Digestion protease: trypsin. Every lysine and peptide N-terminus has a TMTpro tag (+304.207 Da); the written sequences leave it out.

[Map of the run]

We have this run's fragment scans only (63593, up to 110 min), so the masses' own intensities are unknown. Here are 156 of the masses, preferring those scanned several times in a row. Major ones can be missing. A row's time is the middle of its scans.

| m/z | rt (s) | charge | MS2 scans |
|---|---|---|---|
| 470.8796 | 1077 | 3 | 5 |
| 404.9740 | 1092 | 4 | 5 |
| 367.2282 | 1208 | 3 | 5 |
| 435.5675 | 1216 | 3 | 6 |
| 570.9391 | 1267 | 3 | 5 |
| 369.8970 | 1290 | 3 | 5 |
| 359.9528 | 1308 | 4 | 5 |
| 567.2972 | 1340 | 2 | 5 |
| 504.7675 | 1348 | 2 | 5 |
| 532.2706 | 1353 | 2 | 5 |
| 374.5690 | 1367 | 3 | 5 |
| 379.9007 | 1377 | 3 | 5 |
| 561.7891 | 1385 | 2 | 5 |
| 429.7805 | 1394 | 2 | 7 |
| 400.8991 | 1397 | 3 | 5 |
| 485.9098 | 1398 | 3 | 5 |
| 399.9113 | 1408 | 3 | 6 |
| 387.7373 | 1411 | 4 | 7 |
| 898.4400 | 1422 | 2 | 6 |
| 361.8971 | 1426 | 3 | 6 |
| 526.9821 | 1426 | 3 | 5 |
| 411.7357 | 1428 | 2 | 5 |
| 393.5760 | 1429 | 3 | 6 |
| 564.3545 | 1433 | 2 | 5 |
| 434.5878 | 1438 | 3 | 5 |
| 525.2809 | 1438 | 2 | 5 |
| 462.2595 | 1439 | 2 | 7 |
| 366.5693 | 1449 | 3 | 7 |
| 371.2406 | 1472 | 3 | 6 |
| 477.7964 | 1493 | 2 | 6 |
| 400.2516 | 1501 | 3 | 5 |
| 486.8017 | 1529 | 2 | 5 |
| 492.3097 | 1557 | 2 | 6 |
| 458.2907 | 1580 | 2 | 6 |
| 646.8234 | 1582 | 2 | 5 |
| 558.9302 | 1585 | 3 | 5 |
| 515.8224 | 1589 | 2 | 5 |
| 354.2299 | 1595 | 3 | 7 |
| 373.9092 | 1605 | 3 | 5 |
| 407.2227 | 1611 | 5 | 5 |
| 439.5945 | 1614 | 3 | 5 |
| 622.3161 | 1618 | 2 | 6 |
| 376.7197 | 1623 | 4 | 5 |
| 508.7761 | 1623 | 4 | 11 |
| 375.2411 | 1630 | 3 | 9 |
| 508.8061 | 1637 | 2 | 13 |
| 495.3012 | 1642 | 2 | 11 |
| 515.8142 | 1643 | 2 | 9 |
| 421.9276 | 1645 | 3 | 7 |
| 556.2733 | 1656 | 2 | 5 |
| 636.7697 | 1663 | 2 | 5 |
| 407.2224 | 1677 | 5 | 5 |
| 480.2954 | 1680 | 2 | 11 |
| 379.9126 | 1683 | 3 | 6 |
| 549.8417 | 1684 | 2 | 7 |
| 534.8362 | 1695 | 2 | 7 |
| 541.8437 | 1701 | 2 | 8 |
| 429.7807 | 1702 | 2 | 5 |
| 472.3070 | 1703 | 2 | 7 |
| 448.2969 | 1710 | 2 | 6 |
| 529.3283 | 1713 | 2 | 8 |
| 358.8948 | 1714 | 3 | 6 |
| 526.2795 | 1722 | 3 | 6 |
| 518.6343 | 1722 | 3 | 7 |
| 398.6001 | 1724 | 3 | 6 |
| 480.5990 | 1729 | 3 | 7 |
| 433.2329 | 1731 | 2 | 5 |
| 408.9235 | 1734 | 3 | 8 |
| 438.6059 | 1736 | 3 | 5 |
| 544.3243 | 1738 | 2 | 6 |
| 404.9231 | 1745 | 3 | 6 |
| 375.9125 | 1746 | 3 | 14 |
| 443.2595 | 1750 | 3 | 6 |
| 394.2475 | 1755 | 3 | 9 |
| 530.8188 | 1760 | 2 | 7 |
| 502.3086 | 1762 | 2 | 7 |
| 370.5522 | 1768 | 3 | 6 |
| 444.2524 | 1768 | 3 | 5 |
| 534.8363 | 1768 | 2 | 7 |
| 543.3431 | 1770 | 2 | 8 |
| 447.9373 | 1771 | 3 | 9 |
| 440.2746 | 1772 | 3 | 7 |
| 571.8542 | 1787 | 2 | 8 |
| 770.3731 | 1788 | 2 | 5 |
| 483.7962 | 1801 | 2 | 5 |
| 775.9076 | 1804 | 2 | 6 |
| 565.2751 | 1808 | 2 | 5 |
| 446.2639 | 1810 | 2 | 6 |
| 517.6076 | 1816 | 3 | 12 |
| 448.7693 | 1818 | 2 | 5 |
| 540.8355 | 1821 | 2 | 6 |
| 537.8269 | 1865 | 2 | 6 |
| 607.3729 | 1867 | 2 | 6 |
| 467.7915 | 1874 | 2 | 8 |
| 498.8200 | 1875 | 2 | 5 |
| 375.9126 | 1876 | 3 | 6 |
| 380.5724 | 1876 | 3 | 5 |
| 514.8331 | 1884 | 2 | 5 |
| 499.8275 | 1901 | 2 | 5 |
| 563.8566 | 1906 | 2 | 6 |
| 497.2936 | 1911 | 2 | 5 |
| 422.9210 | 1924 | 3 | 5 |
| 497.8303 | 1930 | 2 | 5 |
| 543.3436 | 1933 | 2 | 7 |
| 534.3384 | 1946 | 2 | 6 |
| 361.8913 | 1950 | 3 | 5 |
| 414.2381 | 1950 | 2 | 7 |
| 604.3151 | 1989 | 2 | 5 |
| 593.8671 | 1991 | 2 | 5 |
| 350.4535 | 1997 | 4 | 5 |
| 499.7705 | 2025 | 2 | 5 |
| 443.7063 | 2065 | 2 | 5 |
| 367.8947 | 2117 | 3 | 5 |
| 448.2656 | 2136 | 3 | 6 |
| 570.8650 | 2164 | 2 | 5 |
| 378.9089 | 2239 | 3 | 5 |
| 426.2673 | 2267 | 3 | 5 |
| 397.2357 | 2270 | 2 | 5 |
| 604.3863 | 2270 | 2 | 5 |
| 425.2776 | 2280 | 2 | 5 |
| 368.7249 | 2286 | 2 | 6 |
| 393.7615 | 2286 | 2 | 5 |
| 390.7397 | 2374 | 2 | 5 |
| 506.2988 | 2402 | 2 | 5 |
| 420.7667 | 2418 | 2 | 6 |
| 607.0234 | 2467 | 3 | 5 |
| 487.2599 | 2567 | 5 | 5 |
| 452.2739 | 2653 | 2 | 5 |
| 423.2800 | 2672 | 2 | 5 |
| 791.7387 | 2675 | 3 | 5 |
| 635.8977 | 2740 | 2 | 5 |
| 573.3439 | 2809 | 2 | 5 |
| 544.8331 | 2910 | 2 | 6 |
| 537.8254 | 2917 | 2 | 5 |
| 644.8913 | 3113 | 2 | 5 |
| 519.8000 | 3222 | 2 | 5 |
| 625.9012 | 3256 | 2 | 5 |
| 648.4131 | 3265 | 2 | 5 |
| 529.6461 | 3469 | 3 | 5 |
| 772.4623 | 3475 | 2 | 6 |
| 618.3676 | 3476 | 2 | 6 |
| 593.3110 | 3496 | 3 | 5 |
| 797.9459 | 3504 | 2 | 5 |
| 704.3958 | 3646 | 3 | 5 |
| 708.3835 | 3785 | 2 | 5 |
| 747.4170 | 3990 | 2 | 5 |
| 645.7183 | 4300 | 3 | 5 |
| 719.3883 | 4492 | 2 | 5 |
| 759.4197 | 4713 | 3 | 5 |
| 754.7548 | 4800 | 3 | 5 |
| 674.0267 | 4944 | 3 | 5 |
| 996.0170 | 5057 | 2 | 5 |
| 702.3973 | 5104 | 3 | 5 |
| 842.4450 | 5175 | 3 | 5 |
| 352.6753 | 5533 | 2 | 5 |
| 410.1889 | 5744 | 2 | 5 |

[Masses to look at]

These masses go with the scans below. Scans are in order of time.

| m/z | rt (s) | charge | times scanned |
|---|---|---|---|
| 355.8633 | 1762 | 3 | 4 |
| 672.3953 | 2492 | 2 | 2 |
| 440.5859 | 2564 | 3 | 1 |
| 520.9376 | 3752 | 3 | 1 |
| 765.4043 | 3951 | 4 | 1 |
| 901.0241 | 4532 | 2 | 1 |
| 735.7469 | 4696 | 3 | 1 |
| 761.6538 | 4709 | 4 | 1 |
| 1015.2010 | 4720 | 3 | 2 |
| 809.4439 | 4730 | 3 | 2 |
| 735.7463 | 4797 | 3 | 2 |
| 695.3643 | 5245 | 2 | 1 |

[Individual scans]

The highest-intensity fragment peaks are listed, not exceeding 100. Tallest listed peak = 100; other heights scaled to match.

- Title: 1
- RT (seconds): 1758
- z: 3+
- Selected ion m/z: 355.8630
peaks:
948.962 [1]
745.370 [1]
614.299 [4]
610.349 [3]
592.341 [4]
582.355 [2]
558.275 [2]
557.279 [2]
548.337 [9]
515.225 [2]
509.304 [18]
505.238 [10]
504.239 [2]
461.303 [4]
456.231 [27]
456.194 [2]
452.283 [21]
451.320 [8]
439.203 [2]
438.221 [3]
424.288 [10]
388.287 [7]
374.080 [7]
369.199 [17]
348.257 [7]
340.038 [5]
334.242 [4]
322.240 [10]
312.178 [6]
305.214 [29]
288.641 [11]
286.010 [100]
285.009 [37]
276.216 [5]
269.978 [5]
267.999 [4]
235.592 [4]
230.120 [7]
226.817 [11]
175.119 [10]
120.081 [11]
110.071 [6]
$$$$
Best hit: FGTSGHR
Confidence: 99%
Alternative assignments: none found
Fragment ions: tag ion = 305.21, y4 = 456.23, b1 = 452.28, b2 = 509.30, y3 = 369.20, imm. F = 120.08, a1 = 424.29, y1 = 175.12, imm. H = 110.07, y2 = 312.18, b3-H2O = 592.34, y6 = 614.30, b3 = 610.35, y4-H2O = 438.22, a3 = 582.36, y4-NH3 = 439.20, y5 = 557.28

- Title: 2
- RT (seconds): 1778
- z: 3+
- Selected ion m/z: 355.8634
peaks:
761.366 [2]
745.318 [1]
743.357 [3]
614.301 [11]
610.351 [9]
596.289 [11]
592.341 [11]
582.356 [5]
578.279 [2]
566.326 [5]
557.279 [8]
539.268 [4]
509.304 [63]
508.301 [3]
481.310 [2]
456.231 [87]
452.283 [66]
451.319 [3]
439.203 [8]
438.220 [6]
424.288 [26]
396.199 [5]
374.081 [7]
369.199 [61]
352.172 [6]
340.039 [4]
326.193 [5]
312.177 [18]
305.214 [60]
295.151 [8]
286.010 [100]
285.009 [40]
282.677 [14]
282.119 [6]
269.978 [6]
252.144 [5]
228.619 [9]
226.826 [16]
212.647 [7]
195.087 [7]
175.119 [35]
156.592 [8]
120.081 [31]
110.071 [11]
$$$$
Same precursor as scan 1 and at about the same time. Recurring here: that scan's b2, b3, y1, y2, y3, y4, y5 and y6.
Best hit: FGTSGHR
Confidence: 99%
Alternative assignments: none found
Fragment ions: y4 = 456.23, b1 = 452.28, b2 = 509.30, y3 = 369.20, tag ion = 305.21, y1 = 175.12, imm. F = 120.08, a1 = 424.29, y2 = 312.18, y6-H2O = 596.29, b3-H2O = 592.34, imm. H = 110.07, y6 = 614.30, y4^2 = 228.62, b3 = 610.35, y4-NH3 = 439.20, y2-NH3 = 295.15, y5 = 557.28, y2^2 = 156.59, internal GH = 195.09, y4-H2O = 438.22, y3-NH3 = 352.17, internal SGH = 282.12, a3 = 582.36, y5-H2O = 539.27, a2 = 481.31

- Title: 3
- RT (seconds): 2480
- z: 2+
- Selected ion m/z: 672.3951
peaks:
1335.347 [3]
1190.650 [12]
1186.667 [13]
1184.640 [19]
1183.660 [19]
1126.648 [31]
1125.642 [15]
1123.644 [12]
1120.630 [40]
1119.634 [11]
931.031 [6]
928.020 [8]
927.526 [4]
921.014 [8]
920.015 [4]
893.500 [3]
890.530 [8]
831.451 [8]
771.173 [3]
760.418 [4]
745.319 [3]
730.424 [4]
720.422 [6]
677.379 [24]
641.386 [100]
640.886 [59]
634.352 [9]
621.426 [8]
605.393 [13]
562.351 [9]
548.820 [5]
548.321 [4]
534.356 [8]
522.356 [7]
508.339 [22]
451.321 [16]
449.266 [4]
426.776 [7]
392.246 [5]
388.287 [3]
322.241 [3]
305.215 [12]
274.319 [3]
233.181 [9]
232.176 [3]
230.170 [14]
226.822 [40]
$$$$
Best hit: SGIEMAK
Confidence: 45%
Alternative assignments: none found
Fragment ions: y1 = 451.32, tag ion = 305.22, b3 = 562.35, a3 = 534.36, y2 = 522.36, b1 = 392.25, b2 = 449.27

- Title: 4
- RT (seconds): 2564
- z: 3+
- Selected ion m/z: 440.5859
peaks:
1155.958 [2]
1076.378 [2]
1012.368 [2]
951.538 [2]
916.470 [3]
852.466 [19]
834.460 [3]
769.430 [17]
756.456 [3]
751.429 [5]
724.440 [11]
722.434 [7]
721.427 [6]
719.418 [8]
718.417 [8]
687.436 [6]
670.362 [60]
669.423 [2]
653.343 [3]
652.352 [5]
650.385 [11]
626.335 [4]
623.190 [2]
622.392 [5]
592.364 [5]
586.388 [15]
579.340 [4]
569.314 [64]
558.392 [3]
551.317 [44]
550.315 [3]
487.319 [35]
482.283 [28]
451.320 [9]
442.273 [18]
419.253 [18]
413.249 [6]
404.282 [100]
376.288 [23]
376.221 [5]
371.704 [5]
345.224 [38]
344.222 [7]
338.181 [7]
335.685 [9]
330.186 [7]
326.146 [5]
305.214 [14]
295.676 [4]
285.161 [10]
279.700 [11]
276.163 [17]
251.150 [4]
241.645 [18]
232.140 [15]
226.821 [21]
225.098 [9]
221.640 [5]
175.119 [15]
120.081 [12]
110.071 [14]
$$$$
Best hit: VM[+15.9949]VTSHLGR
Confidence: 99%
Alternative assignments: none found
Fragment ions: b1 = 404.28, y5 = 569.31, y6 = 670.36, b2 = 551.32, y3 = 345.22, b2-CH4SO = 487.32, y4 = 482.28, a1 = 376.29, y8-CH4SO = 852.47, parent-CH4SO^3 = 419.25, y4^2 = 241.65, y7 = 769.43, b3-CH4SO = 586.39, y2 = 232.14, y1 = 175.12, tag ion = 305.21, imm. H = 110.07, b3 = 650.39, y5^2 = 285.16, y6^2 = 335.69, internal SH = 225.10, internal SHL = 338.18, b4-CH4SO = 687.44, internal TSH = 326.15, b4 = 751.43, a3 = 622.39, y6-H2O = 652.35, internal HL = 251.15, y8 = 916.47

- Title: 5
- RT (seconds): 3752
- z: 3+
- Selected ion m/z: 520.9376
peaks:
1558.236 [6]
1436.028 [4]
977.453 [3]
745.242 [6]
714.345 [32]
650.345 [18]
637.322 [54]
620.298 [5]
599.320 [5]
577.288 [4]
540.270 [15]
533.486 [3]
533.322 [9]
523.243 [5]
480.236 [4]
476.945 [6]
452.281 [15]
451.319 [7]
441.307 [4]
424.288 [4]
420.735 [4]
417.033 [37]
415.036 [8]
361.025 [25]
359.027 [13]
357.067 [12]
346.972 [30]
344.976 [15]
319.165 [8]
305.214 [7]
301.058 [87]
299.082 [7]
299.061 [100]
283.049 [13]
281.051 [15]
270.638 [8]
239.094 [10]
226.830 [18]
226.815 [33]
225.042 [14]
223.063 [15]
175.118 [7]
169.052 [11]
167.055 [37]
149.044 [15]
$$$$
Best hit: FM[+15.9949]DPLPPMHR
Confidence: 99%
Alternative assignments: none found
Fragment ions: y5 = 637.32, b3 = 714.35, b3-CH4SO = 650.35, y4 = 540.27, b1 = 452.28, y4^2 = 270.64, y5^2 = 319.17, y1 = 175.12, tag ion = 305.21, y5-NH3 = 620.30, y4-NH3 = 523.24, b2 = 599.32, a1 = 424.29

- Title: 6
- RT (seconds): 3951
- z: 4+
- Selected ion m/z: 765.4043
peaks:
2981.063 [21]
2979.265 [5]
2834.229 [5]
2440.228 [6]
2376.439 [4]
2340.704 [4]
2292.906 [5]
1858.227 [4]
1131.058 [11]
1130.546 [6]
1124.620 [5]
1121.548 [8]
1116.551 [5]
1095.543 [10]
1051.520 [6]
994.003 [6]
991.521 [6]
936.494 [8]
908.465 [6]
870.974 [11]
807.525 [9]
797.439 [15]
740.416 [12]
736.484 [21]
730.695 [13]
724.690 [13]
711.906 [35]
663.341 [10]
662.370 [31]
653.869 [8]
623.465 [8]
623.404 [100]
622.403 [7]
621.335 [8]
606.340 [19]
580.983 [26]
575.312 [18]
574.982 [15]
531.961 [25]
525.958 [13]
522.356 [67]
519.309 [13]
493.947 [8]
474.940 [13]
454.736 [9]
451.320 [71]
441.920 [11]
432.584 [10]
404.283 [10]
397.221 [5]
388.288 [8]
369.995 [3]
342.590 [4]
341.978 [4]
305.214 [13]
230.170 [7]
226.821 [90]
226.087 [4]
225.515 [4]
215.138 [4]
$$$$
Best hit: VDSSM[+15.9949]NKVGNFMDDSAITAK
Confidence: 60%
Alternative assignments: VDSSMNKVGNFM[+15.9949]DDSAITAK (prob. 35%)
Fragment ions (top candidate): y3 = 623.40, y1 = 451.32, y2 = 522.36, y4 = 736.48, b3 = 606.34, tag ion = 305.21, b2 = 519.31, b1 = 404.28, y5 = 807.53, y8 = 1124.62

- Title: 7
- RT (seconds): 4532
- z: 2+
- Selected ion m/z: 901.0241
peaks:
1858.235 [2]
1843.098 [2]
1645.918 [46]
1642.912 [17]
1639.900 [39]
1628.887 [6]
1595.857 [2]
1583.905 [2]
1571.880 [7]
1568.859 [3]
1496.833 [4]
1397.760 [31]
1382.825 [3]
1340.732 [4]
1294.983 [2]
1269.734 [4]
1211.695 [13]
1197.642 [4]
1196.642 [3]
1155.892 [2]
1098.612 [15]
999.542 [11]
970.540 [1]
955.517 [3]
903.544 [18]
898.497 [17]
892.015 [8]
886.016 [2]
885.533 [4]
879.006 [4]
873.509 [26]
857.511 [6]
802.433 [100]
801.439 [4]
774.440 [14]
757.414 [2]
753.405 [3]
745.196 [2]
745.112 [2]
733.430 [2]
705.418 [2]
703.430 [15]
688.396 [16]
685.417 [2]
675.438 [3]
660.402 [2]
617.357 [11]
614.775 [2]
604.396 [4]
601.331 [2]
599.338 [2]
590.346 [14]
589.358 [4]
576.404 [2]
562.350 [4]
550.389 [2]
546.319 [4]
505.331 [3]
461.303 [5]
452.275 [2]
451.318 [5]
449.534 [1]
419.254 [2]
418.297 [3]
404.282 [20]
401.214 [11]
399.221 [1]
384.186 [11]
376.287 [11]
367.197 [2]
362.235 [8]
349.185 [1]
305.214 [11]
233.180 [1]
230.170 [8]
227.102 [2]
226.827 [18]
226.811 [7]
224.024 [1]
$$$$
Best hit: VGEIVTPISSIPER
Confidence: 99%
Alternative assignments: none found
Fragment ions: y13 = 1397.76, b1 = 404.28, b6 = 903.54, y8 = 898.50, y10 = 1098.61, b4 = 703.43, b3 = 590.35, y11 = 1211.70, y9 = 999.54, y3 = 401.21, tag ion = 305.21, a1 = 376.29, y3-NH3 = 384.19, parent-H2O^2 = 892.02, b2 = 461.30, a3 = 562.35, y7 = 801.44, y12 = 1340.73, b6-H2O = 885.53, b10-H2O = 1269.73, a4 = 675.44, b11-H2O = 1382.83, y5 = 601.33, b4-H2O = 685.42, internal GEIV = 399.22

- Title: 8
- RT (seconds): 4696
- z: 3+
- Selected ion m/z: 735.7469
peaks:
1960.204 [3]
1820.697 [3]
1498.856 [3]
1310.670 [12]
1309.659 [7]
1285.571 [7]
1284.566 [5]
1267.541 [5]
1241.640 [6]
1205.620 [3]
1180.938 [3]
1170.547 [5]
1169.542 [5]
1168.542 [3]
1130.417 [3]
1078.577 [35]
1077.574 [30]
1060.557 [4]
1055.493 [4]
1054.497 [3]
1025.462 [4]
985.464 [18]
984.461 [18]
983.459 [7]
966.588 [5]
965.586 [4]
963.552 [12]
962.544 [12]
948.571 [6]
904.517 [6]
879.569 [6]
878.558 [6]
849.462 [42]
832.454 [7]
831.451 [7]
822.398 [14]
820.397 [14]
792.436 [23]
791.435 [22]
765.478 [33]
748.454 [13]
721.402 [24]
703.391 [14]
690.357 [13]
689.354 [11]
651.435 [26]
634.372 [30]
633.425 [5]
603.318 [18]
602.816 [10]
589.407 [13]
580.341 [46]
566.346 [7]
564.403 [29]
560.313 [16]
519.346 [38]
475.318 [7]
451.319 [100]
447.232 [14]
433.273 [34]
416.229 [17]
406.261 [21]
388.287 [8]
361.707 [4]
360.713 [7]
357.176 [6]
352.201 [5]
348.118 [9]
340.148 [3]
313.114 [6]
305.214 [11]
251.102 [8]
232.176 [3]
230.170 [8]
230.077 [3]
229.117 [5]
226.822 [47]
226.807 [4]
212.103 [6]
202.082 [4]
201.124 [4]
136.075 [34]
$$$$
Best hit: TIN[+0.9840]SQLDYSLNSLK
Confidence: 99%
Alternative assignments: none found
Fragment ions: y1 = 451.32, b5 = 849.46, b2 = 519.35, b7 iso1 = 1078.58, imm. Y = 136.08, y4 = 765.48, b7 = 1077.57, b3 = 634.37, y2 = 564.40, y3 = 651.44, b4 = 721.40, b1 = 406.26, b4-H2O = 703.39, y4-NH3 = 748.45, b6 iso1 = 963.55, b6 = 962.54, tag ion = 305.21, internal YS = 251.10, b5-H2O iso1 = 832.45, b5-H2O = 831.45, b9-H2O = 1309.66, y5 iso1 = 879.57, y5 = 878.56, y6-NH3 = 948.57, internal QLD = 357.18, y3-H2O = 633.43, internal IN[+0.9840] = 229.12, y6 iso1 = 966.59, internal SL = 201.12, y6 = 965.59, internal NS = 202.08

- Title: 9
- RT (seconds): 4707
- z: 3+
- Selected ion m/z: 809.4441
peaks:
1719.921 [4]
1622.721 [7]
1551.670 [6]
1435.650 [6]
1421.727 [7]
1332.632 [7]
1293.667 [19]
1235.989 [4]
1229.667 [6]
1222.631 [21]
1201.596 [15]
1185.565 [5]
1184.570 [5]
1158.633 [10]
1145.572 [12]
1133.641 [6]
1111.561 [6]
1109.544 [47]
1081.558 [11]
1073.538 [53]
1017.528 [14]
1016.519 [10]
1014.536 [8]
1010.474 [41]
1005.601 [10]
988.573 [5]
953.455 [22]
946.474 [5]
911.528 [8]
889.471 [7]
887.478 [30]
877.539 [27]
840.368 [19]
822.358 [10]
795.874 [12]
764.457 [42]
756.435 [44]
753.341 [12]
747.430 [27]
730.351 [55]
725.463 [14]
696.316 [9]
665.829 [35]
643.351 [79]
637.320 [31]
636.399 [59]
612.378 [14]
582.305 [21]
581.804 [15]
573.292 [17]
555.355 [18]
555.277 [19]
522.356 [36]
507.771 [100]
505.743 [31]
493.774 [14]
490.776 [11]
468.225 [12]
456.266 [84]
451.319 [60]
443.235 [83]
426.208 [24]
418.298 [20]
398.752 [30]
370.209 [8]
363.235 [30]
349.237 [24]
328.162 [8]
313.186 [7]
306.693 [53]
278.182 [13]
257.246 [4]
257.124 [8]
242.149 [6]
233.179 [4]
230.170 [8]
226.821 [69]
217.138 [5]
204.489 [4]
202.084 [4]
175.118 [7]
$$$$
Best hit: EM[+15.9949]N[+0.9840]GSLGVLAQQLQNAK
Confidence: 98%
Alternative assignments: none found
Fragment ions: y1 = 451.32, y3 = 636.40, b8 = 1109.54, y4 = 764.46, b7 = 1010.47, y2 = 522.36, y4-NH3 = 747.43, y5 = 877.54, b6 = 953.46, b9 = 1222.63, b5 = 840.37, b10 = 1293.67, b4 = 753.34, b9-CH4SO = 1158.63, b5-H2O = 822.36, y6 = 1005.60, b3 = 696.32, internal AQQ = 328.16, internal QQL = 370.21, b11 = 1421.73, internal LAQ = 313.19, b10-CH4SO = 1229.67, b7-CH4SO = 946.47, y6-NH3 = 988.57

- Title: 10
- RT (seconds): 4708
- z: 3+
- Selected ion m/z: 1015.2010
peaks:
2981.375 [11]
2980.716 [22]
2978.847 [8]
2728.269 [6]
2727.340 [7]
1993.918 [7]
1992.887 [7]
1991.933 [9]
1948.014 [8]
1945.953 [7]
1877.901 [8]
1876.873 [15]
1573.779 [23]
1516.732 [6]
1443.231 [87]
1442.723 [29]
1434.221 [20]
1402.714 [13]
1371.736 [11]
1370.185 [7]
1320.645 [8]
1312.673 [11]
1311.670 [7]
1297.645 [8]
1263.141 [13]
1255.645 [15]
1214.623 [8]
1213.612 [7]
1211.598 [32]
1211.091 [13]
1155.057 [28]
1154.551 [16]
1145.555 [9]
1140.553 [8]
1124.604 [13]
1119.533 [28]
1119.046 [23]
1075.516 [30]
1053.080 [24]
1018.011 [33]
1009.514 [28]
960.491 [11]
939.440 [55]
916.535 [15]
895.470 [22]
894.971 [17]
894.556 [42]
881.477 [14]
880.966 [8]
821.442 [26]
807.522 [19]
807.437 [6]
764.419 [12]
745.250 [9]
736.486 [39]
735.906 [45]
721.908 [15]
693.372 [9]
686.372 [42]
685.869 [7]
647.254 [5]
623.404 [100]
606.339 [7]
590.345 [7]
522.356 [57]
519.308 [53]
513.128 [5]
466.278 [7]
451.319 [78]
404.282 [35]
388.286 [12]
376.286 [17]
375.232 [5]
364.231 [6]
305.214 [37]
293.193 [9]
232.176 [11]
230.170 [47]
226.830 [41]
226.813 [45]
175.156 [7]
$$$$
Best hit: VDSSMN[+0.9840]KVGNFMDDSAITAK
Confidence: 99%
Alternative assignments: none found
Fragment ions: y3 = 623.40, y1 = 451.32, y2 = 522.36, b6 = 939.44, b2 = 519.31, b8^2 = 735.91, b7^2 = 686.37, y6 = 894.56, y4 = 736.49, tag ion = 305.21, b1 = 404.28, b13^2 = 1018.01, b17^2 iso1 = 1211.60, b14^2 = 1075.52, parent-NH3^3 = 1009.51, b16^2 iso1 = 1155.06, b10^2 = 821.44, y14^2 = 1053.08, y12 = 1573.78, b15^2 = 1119.05, b11^2 iso1 = 895.47, y5 = 807.52, a1 = 376.29, b11^2 = 894.97, b16^2 = 1154.55, y9 = 1255.65, y10 = 1402.71, y8 = 1124.60, b17^2 = 1211.09, y18^2 = 1263.14, b9^2 = 764.42, b7 = 1371.74, b12^2 = 960.49, b16-H2O^2 = 1145.56, b4 = 693.37, y19^2 = 1320.65, b3 = 606.34

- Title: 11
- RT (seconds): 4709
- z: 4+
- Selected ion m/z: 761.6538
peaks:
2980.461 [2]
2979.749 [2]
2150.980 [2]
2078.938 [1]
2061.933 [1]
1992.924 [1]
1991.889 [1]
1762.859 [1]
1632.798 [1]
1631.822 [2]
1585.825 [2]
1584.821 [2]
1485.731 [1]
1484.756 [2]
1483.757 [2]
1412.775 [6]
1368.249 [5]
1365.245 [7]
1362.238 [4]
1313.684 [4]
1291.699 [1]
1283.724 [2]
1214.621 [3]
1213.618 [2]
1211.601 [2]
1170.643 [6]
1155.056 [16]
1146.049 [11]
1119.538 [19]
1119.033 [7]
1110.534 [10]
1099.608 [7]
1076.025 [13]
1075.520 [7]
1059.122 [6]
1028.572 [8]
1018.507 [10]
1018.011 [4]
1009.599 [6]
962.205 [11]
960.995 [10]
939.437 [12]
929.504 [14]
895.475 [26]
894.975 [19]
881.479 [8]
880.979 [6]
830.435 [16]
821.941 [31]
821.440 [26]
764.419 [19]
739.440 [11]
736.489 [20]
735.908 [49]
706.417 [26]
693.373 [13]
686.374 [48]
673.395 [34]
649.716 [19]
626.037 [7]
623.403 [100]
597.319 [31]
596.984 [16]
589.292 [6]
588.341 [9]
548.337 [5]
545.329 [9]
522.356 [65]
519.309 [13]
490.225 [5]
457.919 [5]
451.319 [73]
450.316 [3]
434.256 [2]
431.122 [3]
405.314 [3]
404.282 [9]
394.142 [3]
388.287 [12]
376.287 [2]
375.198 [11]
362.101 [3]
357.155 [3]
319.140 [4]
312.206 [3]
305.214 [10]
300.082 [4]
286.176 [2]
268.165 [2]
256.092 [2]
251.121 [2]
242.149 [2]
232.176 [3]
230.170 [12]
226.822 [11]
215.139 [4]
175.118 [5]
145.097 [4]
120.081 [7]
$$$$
Same neutral mass as scan 10, at another charge and at about the same time. Recurring here: that scan's b11^2, b13^2, b14^2, b15^2, y1, y2, y3 and y4.
Best hit: VDSSMN[+0.9840]KVGNFMDDSAITAK
Confidence: 98%
Alternative assignments: none found
Fragment ions: y3 = 623.40, y1 = 451.32, y2 = 522.36, b8^2 = 735.91, b7^2 = 686.37, b10^2 iso1 = 821.94, b10^2 = 821.44, b11^2 iso1 = 895.48, y4 = 736.49, b11^2 = 894.98, b9^2 = 764.42, b4 = 693.37, b2 = 519.31, b14^2 iso1 = 1076.03, b6 = 939.44, b16-NH3^2 = 1146.05, b15-NH3^2 = 1110.53, tag ion = 305.21, b13^2 iso1 = 1018.51, b1 = 404.28, b14^2 = 1075.52, imm. F = 120.08, b15^2 = 1119.03, internal N[+0.9840]K = 548.34, b13^2 = 1018.01, internal IT = 215.14, internal GNF = 319.14, y3^2 = 312.21, internal FMD = 394.14, internal MDD = 362.10, a1 = 376.29, internal AIT-H2O = 268.17, internal AIT = 286.18

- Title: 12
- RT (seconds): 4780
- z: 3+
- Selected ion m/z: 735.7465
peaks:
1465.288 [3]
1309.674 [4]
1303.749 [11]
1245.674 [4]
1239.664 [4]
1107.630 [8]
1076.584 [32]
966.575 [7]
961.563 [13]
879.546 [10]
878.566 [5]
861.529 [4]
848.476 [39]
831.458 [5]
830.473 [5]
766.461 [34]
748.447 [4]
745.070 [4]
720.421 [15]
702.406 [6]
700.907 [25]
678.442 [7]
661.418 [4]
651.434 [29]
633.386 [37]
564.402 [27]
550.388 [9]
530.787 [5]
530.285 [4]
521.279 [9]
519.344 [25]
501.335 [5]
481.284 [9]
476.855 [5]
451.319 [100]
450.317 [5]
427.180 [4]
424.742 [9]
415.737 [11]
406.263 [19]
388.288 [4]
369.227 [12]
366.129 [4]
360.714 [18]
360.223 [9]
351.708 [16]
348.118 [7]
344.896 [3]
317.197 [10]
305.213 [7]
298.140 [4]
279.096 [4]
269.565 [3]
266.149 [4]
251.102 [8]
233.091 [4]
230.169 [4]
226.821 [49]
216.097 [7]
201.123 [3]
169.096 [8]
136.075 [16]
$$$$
Same precursor as scan 8. A modification may sit on another residue here, which would move the fragments between the two sites. The peaks in common include that scan's b1, b2, y1, y2 and y3.
Best hit: TINSQLDYSLN[+0.9840]SLK
Confidence: 99%
Alternative assignments: none found
Fragment ions: y1 = 451.32, b5 = 848.48, b3 = 633.39, y4 = 766.46, b7 = 1076.58, y3 = 651.43, y2 = 564.40, b2 = 519.34, b1 = 406.26, imm. Y = 136.08, b4 = 720.42, b6 = 961.56, y5 = 879.55, internal YS = 251.10, internal SQ = 216.10, tag ion = 305.21, internal DYS-H2O = 348.12, y6 = 966.58, b4-H2O = 702.41, b2-H2O = 501.34, b5-NH3 = 831.46, b5-H2O = 830.47, y4-H2O = 748.45, internal DYS = 366.13, internal YS-H2O = 233.09, y5-H2O = 861.53, internal DY = 279.10, internal SL = 201.12

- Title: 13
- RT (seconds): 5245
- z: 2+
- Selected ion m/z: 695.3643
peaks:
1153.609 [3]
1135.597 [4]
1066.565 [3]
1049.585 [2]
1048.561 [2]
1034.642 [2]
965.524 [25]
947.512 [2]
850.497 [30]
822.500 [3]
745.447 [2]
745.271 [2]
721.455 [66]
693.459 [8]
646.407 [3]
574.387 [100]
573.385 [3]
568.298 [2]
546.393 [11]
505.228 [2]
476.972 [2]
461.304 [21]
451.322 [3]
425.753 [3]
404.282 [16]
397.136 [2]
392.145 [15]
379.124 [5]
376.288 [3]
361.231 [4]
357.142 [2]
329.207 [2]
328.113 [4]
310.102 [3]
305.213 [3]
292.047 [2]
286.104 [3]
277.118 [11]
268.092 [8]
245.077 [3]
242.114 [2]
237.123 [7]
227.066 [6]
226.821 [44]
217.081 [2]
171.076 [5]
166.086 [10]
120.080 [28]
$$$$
Best hit: VGLFQ[+0.9840]DTSAF
Confidence: 99%
Alternative assignments: none found
Fragment ions: b3 = 574.39, b4 = 721.46, b5 = 850.50, imm. F = 120.08, b6 = 965.52, b2 = 461.30, b1 = 404.28, internal FQ[+0.9840]D = 392.15, a3 = 546.39, internal FQ[+0.9840] = 277.12, y1 = 166.09, a4 = 693.46, y2 = 237.12, b8-H2O = 1135.60, a1 = 376.29, a5 = 822.50, tag ion = 305.21, b7 = 1066.57, internal Q[+0.9840]D = 245.08, b8 = 1153.61, b7-H2O = 1048.56, internal DT = 217.08, b6-H2O = 947.51, internal LFQ[+0.9840]D = 505.23

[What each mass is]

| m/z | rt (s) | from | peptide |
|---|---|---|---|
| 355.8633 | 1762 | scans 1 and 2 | FGTSGHR |
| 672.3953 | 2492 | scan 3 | SGIEMAK (only a guess) |
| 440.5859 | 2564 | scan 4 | VM[+15.9949]VTSHLGR |
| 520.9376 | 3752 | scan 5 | FM[+15.9949]DPLPPMHR |
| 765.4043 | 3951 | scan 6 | VDSSM[+15.9949]NKVGNFMDDSAITAK (site uncertain) |
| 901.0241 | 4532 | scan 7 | VGEIVTPISSIPER |
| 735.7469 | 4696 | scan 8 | TIN[+0.9840]SQLDYSLNSLK |
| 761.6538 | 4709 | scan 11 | VDSSMN[+0.9840]KVGNFMDDSAITAK |
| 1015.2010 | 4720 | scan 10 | VDSSMN[+0.9840]KVGNFMDDSAITAK |
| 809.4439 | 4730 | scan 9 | EM[+15.9949]N[+0.9840]GSLGVLAQQLQNAK |
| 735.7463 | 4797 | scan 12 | TINSQLDYSLN[+0.9840]SLK |
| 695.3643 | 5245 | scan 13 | VGLFQ[+0.9840]DTSAF |